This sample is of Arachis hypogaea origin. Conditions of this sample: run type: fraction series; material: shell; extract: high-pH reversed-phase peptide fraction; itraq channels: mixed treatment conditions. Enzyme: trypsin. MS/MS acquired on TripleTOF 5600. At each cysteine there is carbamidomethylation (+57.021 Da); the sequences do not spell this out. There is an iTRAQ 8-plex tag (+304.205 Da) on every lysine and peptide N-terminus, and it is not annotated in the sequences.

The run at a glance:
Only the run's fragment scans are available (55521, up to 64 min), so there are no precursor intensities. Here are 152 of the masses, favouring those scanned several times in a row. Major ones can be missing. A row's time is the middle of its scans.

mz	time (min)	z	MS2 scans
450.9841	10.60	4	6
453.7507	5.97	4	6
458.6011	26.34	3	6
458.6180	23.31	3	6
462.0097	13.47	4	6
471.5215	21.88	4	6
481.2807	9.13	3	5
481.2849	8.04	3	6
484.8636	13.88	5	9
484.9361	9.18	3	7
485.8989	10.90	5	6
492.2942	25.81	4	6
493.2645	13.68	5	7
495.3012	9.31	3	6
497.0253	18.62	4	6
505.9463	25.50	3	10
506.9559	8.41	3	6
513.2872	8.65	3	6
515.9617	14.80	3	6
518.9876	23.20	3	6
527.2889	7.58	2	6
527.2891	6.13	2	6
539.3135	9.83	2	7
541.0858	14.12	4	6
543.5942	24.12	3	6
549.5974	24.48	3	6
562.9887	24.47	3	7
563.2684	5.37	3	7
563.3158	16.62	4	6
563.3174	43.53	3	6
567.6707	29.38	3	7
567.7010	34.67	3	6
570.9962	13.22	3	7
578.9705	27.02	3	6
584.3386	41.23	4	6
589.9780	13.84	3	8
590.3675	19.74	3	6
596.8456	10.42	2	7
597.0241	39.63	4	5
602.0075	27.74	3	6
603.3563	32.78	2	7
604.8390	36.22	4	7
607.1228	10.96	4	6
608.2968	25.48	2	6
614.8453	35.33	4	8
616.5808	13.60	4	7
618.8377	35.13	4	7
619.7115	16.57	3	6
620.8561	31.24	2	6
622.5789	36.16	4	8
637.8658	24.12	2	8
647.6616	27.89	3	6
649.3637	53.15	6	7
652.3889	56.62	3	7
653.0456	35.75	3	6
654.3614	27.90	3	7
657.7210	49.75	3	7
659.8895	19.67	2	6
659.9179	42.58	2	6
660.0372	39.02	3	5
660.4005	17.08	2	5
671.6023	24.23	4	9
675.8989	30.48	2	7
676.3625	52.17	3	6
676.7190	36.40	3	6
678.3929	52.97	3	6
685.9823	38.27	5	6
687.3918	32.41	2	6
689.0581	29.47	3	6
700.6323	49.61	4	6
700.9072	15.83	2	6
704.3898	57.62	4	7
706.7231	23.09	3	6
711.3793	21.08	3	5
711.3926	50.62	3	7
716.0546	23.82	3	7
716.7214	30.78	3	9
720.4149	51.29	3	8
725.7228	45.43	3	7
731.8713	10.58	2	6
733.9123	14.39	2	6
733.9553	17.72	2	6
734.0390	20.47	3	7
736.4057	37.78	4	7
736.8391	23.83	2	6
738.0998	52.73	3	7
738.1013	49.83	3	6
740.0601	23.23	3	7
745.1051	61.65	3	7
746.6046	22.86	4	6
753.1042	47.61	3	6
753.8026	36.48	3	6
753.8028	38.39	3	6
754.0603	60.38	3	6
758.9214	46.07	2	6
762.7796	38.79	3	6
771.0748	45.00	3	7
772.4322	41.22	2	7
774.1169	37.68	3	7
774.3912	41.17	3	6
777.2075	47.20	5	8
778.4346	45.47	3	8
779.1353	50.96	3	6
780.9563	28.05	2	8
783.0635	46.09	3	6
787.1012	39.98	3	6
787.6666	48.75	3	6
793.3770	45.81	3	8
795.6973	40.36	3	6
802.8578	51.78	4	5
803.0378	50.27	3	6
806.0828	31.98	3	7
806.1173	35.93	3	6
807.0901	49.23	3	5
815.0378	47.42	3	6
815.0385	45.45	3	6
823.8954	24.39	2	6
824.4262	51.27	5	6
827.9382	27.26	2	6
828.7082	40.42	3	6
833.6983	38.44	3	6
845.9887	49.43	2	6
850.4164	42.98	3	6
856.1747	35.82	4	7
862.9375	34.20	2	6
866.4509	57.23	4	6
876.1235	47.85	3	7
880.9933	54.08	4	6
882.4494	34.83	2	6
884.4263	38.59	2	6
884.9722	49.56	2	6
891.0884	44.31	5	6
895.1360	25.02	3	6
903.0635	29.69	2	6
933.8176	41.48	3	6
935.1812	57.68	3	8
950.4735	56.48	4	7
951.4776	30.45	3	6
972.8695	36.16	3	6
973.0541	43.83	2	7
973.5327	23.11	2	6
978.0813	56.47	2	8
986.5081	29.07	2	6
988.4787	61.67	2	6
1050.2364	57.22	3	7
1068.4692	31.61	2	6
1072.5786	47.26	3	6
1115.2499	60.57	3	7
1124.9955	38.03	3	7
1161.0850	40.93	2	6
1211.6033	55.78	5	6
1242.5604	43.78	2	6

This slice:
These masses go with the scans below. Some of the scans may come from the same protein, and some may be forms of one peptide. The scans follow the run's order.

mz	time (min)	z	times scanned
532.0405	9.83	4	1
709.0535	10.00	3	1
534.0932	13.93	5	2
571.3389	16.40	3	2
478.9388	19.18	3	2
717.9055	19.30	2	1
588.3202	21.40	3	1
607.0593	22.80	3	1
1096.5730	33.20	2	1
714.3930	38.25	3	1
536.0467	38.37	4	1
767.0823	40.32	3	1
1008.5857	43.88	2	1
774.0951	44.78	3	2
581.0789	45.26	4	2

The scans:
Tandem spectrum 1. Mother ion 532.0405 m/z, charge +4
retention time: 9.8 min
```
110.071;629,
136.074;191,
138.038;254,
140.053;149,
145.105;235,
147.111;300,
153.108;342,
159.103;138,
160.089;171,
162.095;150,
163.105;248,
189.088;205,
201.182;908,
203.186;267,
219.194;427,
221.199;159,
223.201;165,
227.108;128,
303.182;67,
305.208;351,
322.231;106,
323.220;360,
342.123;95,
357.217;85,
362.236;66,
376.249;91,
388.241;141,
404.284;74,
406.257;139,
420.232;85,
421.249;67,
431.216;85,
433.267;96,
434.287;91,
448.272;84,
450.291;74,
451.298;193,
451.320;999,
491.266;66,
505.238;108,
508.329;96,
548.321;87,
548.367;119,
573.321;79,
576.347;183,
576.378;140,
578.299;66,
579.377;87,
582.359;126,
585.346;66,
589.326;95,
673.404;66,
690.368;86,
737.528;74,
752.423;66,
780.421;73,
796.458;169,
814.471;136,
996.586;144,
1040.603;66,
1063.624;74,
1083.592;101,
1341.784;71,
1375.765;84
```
Fragment ions: y1 at 451.320; imm. H at 110.071; b5-H2O at 796.458; b7-H2O at 996.586; b1 at 406.257; b5 at 814.471; y2 at 582.359; a3 at 548.367; b8-H2O at 1083.592; y1-NH3 at 434.287; b4²⁺ at 357.217; b6-H2O²⁺ at 448.272; y4-H2O at 780.421
What it could be: {"TIGHTVTSPEDTMK": 0.90}

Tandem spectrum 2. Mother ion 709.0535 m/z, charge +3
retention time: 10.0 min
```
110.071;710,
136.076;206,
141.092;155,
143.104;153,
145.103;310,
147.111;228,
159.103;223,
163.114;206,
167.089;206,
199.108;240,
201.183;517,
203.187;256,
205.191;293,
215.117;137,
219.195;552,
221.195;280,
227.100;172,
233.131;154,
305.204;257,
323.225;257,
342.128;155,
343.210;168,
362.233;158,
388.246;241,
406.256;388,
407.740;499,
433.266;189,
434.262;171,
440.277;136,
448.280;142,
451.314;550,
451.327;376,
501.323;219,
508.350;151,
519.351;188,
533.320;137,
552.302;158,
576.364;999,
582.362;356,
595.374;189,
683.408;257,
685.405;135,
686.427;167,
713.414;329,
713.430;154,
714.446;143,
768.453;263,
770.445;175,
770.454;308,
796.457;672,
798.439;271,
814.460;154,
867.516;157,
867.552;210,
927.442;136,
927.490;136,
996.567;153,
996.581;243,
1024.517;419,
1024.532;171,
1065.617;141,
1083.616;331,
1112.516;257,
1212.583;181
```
The same neutral mass as scan 1, in a different charge state and at about the same time. Shared peaks include that scan's b1, b5, y1 and y2.
Fragment ions: b3 at 576.364; imm. H at 110.071; b5-H2O at 796.457; y1 at 451.314; b5²⁺ at 407.740; b1 at 406.256; y2 at 582.362; b8-H2O at 1083.616; y4 at 798.439; y3 at 683.408; b7-H2O at 996.581; b2 at 519.351; y6 at 1024.532; internal PED at 342.128; b4 at 713.430; b5 at 814.460; y5 at 927.490
What it could be: {"TIGHTVTSPEDTMK": 0.99}

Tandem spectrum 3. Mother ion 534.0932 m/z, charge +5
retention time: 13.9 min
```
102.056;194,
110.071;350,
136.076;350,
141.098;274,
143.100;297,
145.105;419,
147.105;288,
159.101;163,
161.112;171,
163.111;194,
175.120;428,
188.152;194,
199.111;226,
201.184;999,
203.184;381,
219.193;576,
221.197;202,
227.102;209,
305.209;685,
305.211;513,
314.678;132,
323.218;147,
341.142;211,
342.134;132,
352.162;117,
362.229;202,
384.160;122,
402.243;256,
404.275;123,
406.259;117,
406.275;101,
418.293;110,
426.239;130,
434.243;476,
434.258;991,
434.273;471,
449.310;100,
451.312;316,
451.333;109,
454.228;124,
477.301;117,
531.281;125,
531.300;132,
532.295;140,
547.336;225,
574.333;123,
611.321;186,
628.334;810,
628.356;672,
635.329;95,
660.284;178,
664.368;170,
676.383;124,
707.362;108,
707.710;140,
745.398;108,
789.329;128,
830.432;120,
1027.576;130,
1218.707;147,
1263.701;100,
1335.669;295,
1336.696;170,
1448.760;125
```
Fragment ions: b1 at 434.258; y5 at 628.334; whole tag at 305.211; y1 at 175.120; b8 at 1335.669; y3 at 402.243; b2 at 547.336; internal PEN at 341.142; imm. E at 102.056; y5-NH3 at 611.321; y14³⁺ at 664.368; y8 at 1218.707; y5²⁺ at 314.678; b9 at 1448.760; y4 at 531.281; b3 at 676.383; internal PENI at 454.228; y7²⁺ at 574.333; a1 at 406.259; y15³⁺ at 707.362
What it could be: {"EIEMQREDLASKPENIR": 0.99}

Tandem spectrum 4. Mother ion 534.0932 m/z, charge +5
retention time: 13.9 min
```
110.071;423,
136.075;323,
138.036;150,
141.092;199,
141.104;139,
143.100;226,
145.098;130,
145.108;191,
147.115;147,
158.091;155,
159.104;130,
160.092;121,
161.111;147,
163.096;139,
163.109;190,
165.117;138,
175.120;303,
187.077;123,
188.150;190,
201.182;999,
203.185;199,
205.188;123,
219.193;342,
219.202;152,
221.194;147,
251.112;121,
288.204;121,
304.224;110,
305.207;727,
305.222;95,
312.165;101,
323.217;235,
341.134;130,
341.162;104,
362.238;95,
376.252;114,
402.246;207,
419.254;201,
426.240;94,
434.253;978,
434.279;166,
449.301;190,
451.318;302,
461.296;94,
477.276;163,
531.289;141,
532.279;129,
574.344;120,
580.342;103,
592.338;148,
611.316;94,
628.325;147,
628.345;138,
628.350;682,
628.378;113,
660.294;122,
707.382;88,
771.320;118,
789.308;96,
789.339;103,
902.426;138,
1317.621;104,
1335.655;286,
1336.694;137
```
Same precursor as scan 3 and at about the same time. Recurring here: scan 3's b1, b8, y1, y3, y4, y5 and y7²⁺.
Fragment ions: b1 at 434.253; y1 at 175.120; b8 at 1335.655; y3 at 402.246; y1-NH3 at 158.091; y4 at 531.289; y5 at 628.345; y2 at 288.204; y7²⁺ at 574.344; b8-H2O at 1317.621; y5-NH3 at 611.316; y15³⁺ at 707.382
What it could be: {"EIEMQREDLASKPENIR": 0.99}

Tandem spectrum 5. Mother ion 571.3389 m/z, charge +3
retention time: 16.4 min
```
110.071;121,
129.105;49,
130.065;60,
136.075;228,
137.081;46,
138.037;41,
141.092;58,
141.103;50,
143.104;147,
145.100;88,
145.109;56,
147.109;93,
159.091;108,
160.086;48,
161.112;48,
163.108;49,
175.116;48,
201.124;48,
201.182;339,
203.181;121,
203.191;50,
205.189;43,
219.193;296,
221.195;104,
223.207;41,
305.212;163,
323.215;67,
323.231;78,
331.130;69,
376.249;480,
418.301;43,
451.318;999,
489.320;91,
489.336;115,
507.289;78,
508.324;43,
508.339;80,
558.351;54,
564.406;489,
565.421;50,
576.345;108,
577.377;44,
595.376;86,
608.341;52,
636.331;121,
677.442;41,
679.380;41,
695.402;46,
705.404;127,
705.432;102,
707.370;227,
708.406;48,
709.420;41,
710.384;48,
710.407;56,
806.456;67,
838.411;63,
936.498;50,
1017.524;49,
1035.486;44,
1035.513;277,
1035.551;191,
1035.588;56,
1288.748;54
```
Fragment ions: y1 at 451.318; y2 at 564.406; b1 at 376.249; b8 at 1035.513; whole tag at 305.212; b4 at 705.404; b2 at 489.336; b5 at 806.456; b3-H2O at 558.351; b8-H2O at 1017.524
What it could be: {"ALSETGGDIIK": 0.99}

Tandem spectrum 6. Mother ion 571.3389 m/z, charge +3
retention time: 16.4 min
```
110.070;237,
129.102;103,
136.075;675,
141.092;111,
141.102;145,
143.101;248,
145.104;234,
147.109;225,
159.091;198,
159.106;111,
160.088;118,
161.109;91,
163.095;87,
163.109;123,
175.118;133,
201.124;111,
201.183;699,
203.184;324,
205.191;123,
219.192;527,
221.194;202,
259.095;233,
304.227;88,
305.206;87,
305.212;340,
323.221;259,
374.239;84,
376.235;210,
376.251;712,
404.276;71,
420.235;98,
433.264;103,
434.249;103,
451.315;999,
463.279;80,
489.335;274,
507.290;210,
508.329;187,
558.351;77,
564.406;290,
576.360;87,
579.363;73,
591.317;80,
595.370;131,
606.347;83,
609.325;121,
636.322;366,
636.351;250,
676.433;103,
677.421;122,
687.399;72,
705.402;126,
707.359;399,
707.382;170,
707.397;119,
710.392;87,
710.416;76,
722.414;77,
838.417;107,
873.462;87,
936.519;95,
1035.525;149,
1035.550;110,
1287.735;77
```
The same precursor as scan 5 and at about the same time. Shared peaks include scan 5's b1, b2, b4, b8, y1 and y2.
Fragment ions: y1 at 451.315; b1 at 376.251; whole tag at 305.212; y2 at 564.406; b2 at 489.335; b8 at 1035.525; b4 at 705.402; b3 at 576.360; b3-H2O at 558.351; b4-H2O at 687.399
What it could be: {"ALSETGGDIIK": 0.99}

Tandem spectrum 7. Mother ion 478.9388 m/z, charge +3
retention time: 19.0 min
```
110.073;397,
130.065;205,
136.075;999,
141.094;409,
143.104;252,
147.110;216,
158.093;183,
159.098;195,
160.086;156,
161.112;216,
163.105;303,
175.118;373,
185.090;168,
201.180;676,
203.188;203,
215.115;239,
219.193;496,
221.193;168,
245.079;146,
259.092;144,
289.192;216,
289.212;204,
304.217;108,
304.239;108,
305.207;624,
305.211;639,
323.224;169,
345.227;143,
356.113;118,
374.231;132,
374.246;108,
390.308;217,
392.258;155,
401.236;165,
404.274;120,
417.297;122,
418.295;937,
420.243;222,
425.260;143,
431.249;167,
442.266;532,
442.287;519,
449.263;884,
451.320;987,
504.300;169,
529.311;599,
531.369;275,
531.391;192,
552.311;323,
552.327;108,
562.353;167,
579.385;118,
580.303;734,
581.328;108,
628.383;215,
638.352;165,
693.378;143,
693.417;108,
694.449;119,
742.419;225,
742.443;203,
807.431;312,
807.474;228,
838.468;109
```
Fragment ions: b2 at 449.263; b3 at 580.303; whole tag at 305.211; y5 at 529.311; y1 at 175.118; a3 at 552.311; b5 at 807.431; y2-NH3 at 215.115; y7 at 742.419; y6 at 628.383; y1-NH3 at 158.093; b2-H2O at 431.249; b4 at 693.378; y3 at 345.227; y8-NH3 at 838.468
What it could be: {"SGMLNVSPIGR": 0.99}

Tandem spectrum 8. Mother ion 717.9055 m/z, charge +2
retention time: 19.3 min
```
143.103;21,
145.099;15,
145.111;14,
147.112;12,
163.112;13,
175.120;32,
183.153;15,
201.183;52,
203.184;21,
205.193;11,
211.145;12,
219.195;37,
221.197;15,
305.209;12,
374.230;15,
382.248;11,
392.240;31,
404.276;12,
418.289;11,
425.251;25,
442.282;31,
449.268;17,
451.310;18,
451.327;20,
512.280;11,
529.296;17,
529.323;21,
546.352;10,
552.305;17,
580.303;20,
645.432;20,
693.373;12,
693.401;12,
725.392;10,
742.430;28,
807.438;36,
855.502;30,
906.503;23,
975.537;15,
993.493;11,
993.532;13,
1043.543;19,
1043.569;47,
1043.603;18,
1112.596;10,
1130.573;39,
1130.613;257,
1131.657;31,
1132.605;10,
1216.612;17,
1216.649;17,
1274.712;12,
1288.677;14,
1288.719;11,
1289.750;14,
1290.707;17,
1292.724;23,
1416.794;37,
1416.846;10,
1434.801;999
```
The same neutral mass as scan 7, in a different charge state and at about the same time. Shared peaks include that scan's b2, b3, b5, y1 and y7.
Fragment ions: precursor at 1434.801; y10 at 1043.569; b5 at 807.438; y1 at 175.120; b1 at 392.240; y4 at 442.282; y8 at 855.502; y7 at 742.430; y4-NH3 at 425.251; b6 at 906.503; b3 at 580.303; b2 at 449.268; a3 at 552.305; b7-H2O at 975.537; b7 at 993.532; b4 at 693.401; y5-NH3 at 512.280; y7-NH3 at 725.392
What it could be: {"SGMLNVSPIGR": 0.99}

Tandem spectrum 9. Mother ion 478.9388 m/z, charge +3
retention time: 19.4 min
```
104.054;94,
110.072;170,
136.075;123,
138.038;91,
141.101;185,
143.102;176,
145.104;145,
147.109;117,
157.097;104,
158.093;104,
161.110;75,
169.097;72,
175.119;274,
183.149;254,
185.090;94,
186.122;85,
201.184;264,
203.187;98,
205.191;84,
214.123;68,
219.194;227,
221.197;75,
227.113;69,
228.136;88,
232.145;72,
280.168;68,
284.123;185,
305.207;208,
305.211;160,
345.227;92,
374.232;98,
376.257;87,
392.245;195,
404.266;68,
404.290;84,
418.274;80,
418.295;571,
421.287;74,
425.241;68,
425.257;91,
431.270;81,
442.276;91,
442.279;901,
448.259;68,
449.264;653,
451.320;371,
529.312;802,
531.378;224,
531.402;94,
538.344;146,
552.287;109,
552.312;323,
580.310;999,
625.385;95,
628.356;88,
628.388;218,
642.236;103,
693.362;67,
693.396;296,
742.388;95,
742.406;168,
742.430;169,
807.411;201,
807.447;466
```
Same precursor as scan 7 and at about the same time. Shared peaks include scan 7's b2, b3, b5, y1, y3, y5, y6 and y7.
Fragment ions: b3 at 580.310; y5 at 529.312; b2 at 449.264; b5 at 807.447; a3 at 552.312; b4 at 693.396; y1 at 175.119; y6 at 628.388; b1 at 392.245; y7 at 742.430; y1-NH3 at 158.093; imm. M at 104.054; y3 at 345.227; y4-NH3 at 425.257; y4 at 442.276; internal LN at 228.136; y2 at 232.145
What it could be: {"SGMLNVSPIGR": 0.99}

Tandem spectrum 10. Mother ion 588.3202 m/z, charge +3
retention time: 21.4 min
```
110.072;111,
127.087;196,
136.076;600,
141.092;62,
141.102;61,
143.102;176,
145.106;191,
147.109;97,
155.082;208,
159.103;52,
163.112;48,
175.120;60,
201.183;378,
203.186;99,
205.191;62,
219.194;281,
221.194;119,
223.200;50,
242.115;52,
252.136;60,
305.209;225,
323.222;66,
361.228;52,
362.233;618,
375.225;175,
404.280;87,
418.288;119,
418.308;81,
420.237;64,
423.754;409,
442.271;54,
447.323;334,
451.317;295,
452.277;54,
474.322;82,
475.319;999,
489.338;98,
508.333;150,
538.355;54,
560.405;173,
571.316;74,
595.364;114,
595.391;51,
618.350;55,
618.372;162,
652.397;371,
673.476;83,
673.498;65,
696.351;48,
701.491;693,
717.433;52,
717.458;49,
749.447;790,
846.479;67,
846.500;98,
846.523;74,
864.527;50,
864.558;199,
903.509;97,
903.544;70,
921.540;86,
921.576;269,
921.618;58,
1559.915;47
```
Fragment ions: whole tag at 305.209; b3 at 618.372; b2 at 489.338; b6 at 903.509; y5 at 571.316; y1 at 175.120; b4 at 717.433
What it could be: {"IAEVADTSTPEGLR": 0.90}

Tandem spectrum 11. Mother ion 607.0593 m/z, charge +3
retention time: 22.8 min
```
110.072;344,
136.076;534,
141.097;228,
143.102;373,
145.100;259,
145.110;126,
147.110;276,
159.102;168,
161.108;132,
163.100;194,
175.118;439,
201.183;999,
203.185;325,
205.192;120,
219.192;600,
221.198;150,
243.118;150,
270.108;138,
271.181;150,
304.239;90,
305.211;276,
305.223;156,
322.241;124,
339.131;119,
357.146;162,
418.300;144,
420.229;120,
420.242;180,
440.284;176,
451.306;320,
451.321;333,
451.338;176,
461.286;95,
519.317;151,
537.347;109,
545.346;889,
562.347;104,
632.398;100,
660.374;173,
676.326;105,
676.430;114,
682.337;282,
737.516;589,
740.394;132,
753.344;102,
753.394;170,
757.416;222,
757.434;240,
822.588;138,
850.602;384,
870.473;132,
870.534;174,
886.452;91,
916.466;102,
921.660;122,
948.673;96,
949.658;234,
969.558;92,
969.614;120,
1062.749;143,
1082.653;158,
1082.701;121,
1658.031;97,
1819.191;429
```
Fragment ions: y5 at 545.346; b1 at 737.516; y1 at 175.118; b2 at 850.602; whole tag at 305.211; b3 at 949.658; y7 at 757.416; y6 at 660.374; y10 at 1082.653; y2-NH3 at 271.181; b4 at 1062.749; a2 at 822.588; internal PDG at 270.108; y7-NH3 at 740.394; a3 at 921.660; y9 at 969.558
What it could be: {"KLVLPDGSILR": 0.99}

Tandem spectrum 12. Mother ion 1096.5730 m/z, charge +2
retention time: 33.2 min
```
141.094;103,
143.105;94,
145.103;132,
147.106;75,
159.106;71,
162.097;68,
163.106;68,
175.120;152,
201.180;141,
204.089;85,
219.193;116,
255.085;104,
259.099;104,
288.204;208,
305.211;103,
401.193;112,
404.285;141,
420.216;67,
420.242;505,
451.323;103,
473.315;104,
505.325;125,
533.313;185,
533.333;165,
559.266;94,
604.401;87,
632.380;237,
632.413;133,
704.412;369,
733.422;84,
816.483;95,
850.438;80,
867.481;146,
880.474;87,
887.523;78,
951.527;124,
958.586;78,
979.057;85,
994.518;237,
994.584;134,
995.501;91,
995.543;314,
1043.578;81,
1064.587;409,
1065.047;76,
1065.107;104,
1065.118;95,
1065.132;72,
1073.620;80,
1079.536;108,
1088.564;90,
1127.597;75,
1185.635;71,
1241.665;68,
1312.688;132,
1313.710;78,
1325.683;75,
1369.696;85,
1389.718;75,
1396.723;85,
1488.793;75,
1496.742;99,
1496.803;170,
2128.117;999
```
Fragment ions: b1 at 420.242; precursor-CH4SO²⁺ at 1064.587; y6 at 704.412; b2 at 533.333; y1 at 175.120; y7 at 867.481; y12 at 1312.688; a2 at 505.325; b6 at 951.527; b5-CH4SO at 816.483; a3 at 604.401; b5 at 880.474; y7-NH3 at 850.438; b6-CH4SO at 887.523; y9 at 1127.597; b10 at 1325.683; y11 at 1241.665
What it could be: {"DLVTM[Oxidation]AGGPYYPVYLGR": 0.99}

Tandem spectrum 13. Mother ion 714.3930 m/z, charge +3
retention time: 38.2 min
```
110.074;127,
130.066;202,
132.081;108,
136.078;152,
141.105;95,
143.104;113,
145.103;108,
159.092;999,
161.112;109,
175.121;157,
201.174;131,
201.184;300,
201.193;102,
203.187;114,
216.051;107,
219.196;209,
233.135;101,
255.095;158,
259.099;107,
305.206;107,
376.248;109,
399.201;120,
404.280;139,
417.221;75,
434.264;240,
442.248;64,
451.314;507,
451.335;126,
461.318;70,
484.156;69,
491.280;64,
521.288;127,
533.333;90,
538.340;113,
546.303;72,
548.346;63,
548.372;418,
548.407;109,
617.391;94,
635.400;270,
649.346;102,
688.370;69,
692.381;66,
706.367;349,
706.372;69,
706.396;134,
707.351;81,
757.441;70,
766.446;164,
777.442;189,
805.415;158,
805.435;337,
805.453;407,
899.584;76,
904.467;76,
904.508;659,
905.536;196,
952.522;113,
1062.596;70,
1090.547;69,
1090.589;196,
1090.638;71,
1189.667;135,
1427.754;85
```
Fragment ions: imm. W at 159.092; b6 at 904.508; y1 at 451.314; y2 at 548.372; b4 at 706.367; b5 at 805.435; y3 at 635.400; b7 at 1090.589; a5 at 777.442; y4 at 766.446; b8 at 1189.667; b2 at 521.288; y5 at 952.522; b3 at 649.346; y3-H2O at 617.391; a7 at 1062.596; internal GVVW at 442.248
What it could be: {"ESQGVVWVWMSPK": 0.99}

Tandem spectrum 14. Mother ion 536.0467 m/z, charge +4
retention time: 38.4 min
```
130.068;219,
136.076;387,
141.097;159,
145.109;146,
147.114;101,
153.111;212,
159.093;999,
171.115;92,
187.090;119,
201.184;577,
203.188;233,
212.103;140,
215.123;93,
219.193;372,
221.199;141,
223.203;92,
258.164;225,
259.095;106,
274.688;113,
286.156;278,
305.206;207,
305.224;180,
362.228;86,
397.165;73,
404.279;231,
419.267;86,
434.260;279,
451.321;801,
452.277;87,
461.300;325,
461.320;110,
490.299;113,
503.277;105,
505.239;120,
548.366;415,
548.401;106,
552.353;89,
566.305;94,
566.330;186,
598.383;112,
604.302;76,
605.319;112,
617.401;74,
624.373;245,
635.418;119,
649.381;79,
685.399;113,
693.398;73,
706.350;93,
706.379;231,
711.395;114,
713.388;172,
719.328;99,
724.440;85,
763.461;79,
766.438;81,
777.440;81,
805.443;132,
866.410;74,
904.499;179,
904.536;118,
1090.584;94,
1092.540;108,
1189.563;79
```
Same neutral mass as scan 13, in a different charge state and at about the same time. Recurring here: that scan's b4, b5, b6, b7, y1, y2 and y4.
Fragment ions: imm. W at 159.093; y1 at 451.321; y2 at 548.366; b1 at 434.260; b4 at 706.379; b6 at 904.499; b5 at 805.443; y2²⁺ at 274.688; b2-H2O at 503.277; b7 at 1090.584; y4 at 766.438; a5 at 777.440; y3-H2O at 617.401
What it could be: {"ESQGVVWVWMSPK": 0.99}

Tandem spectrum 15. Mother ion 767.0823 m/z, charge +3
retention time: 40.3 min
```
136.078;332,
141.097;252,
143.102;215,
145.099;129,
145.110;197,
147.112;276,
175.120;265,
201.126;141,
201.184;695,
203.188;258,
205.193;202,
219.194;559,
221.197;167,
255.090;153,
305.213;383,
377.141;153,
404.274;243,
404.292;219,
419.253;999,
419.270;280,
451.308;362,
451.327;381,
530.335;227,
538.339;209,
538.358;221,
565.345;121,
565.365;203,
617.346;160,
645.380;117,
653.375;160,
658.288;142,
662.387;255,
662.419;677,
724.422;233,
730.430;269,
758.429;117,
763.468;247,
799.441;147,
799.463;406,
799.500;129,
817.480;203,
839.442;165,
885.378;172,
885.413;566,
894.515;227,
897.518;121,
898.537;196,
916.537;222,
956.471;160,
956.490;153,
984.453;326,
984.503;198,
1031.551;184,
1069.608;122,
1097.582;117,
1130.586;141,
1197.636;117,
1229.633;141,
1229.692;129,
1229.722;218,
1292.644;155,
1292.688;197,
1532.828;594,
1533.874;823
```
Fragment ions: b1 at 419.253; y3 at 662.419; b5-H2O at 799.463; whole tag at 305.213; y1 at 451.327; b4 at 730.430; y4 at 763.468; y5 at 894.515; b6 at 916.537; y2 at 565.365; b5 at 817.480; b9 at 1292.688; b6-H2O at 898.537; b3 at 617.346; y3-NH3 at 645.380
What it could be: {"NPTLSVFNDIMTPNK": 0.90}

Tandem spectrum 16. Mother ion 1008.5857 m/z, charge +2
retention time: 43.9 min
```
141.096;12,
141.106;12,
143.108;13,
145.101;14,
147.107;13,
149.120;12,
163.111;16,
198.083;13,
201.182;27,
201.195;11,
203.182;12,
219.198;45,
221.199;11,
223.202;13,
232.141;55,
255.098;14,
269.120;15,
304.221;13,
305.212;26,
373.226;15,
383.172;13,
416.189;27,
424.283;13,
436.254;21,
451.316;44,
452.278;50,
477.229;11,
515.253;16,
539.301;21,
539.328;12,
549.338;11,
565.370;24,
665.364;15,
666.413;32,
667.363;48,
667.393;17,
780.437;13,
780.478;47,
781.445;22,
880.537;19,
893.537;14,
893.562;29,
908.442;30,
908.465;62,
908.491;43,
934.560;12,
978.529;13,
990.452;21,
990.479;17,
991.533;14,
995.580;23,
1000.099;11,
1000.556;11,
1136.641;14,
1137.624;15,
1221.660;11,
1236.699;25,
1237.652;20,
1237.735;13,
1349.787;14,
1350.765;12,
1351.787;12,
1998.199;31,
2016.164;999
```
Fragment ions: b1 at 452.278; b3 at 667.363; y1 at 451.316; y3 at 666.413; whole tag at 305.212; y8 at 1236.699; y2 at 565.370; y6 at 995.580; b8 at 1237.652; y5 at 880.537; y9 at 1349.787; b5 at 893.537; b7 at 1136.641; a1 at 424.283; y6-NH3 at 978.529; b9 at 1350.765
What it could be: {"FSQIIQDTITNK": 0.99}

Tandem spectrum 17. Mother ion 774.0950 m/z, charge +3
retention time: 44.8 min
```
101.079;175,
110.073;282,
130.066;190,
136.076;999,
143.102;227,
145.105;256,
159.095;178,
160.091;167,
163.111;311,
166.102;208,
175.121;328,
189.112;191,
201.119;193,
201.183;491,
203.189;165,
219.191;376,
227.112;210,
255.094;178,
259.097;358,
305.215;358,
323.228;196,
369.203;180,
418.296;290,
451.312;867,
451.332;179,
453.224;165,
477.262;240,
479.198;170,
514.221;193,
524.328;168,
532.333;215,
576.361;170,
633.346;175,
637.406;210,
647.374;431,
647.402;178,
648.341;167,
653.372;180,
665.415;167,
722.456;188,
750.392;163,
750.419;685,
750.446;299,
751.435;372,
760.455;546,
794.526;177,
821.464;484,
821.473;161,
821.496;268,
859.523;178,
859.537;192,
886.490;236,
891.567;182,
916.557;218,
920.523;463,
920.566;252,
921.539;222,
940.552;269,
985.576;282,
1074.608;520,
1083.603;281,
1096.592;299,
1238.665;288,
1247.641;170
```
Fragment ions: imm. Y at 136.076; y6 at 750.419; b4 at 760.455; b8 at 1074.608; y7 at 821.464; y8 at 920.523; b3 at 647.374; whole tag at 305.215; y1 at 175.121; b1 at 418.296; b7-H2O at 985.576; imm. H at 110.073; y9 at 1083.603; b6 at 916.557; b2 at 532.333; y5 at 653.372; b5 at 859.523; y4 at 524.328
What it could be: {"LNDIVGSAYYVAPEVLHR": 0.99}

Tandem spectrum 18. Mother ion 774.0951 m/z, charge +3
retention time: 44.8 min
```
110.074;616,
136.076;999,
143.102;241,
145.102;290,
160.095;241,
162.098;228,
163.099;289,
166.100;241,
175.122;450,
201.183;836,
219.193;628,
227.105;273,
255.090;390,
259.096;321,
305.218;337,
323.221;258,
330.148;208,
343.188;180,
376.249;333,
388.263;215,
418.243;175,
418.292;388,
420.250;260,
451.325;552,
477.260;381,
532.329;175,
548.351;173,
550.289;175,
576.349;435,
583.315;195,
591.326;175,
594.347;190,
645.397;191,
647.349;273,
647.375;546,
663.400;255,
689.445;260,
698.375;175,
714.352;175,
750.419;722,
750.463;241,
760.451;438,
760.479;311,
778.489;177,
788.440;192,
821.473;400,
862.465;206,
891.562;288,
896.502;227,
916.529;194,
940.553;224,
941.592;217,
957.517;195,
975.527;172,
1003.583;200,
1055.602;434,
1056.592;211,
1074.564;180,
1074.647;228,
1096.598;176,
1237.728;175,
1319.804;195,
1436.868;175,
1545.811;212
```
Same precursor as scan 17 and at about the same time. Recurring here: that scan's b1, b2, b3, b4, y1, y6 and y7.
Fragment ions: imm. Y at 136.076; y6 at 750.419; b3 at 647.375; y1 at 175.122; b4 at 760.451; y7 at 821.473; b1 at 418.292; b8-H2O at 1056.592; b7 at 1003.583; b6 at 916.529; b2 at 532.329
What it could be: {"LNDIVGSAYYVAPEVLHR": 0.99}

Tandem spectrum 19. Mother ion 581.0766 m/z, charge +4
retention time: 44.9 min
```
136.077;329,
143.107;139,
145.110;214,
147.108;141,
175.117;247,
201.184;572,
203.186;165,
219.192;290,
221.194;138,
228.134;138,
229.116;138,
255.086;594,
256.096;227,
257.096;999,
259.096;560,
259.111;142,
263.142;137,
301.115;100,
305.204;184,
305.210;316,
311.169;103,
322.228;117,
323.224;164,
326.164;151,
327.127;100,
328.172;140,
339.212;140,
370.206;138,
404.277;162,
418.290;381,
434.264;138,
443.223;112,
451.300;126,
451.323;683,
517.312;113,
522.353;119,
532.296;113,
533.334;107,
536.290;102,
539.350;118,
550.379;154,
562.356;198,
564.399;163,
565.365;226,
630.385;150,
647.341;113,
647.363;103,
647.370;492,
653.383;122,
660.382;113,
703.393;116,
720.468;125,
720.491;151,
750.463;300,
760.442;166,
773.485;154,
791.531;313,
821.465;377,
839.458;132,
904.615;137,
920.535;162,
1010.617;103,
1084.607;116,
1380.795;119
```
Fragment ions: b3 at 647.370; b1 at 418.290; y7 at 821.465; imm. Y at 136.077; y1 at 175.117; b4 at 760.442; y8 at 920.535; y5 at 653.383
What it could be: {"LNDIVGSAYYVAPEVLHR at M+1": 0.50, "other": 0.50}

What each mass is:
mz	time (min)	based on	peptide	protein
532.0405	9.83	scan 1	TIGHTVTSPEDTMK	Phosphomannomutase (A0A1N7TA48)
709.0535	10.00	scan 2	TIGHTVTSPEDTMK	Phosphomannomutase (A0A1N7TA48)
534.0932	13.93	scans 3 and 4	EIEMQREDLASKPENIR	EFTS
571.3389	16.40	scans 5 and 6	ALSETGGDIIK	EFTS
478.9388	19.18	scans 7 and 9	SGMLNVSPIGR	Phosphomannomutase (A0A1N7TA48)
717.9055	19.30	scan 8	SGMLNVSPIGR	Phosphomannomutase (A0A1N7TA48)
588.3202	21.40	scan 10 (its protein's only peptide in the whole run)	IAEVADTSTPEGLR	Uncharacterized protein (A0A444YKE7) (rests on one peptide)
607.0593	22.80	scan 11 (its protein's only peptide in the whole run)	KLVLPDGSILR	galactinol--sucrose galactosyltransferase (A0A445D3G5) (rests on one peptide)
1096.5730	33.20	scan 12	DLVTM[Oxidation]AGGPYYPVYLGR	Peroxidase (A0A444YTT6)
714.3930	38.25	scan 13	ESQGVVWVWMSPK	Rieske domain-containing protein (A0A444X626)
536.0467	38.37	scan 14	ESQGVVWVWMSPK	Rieske domain-containing protein (A0A444X626)
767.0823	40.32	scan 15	NPTLSVFNDIMTPNK	Peroxidase (A0A444YTT6)
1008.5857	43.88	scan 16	FSQIIQDTITNK	Peroxidase (A0A444YTT6)
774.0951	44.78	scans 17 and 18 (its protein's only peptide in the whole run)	LNDIVGSAYYVAPEVLHR	non-specific serine/threonine protein kinase (A0A444ZA48) (rests on one peptide)
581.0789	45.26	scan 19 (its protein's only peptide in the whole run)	LNDIVGSAYYVAPEVLHR at M+1 (only a guess)	non-specific serine/threonine protein kinase (A0A444ZA48), if the peptide is right (rests on one peptide)

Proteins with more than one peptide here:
- Scans 1, 2, 7, 8 and 9: 2 peptides of Phosphomannomutase (A0A1N7TA48). These scans cover residues 125-135 and 225-238 of its 247 residues.
- Scans 3, 4, 5 and 6: 2 peptides of Elongation factor Ts, mitochondrial (EFTS, A0A444YZQ9). These scans cover residues 776-786 and 1116-1132 of its 1201 residues.
- Scans 12, 15 and 16: 3 peptides of Peroxidase (Ahy_B06g085187, A0A444YTT6). These scans cover residues 36-47, 130-146 and 237-251 of its 325 residues.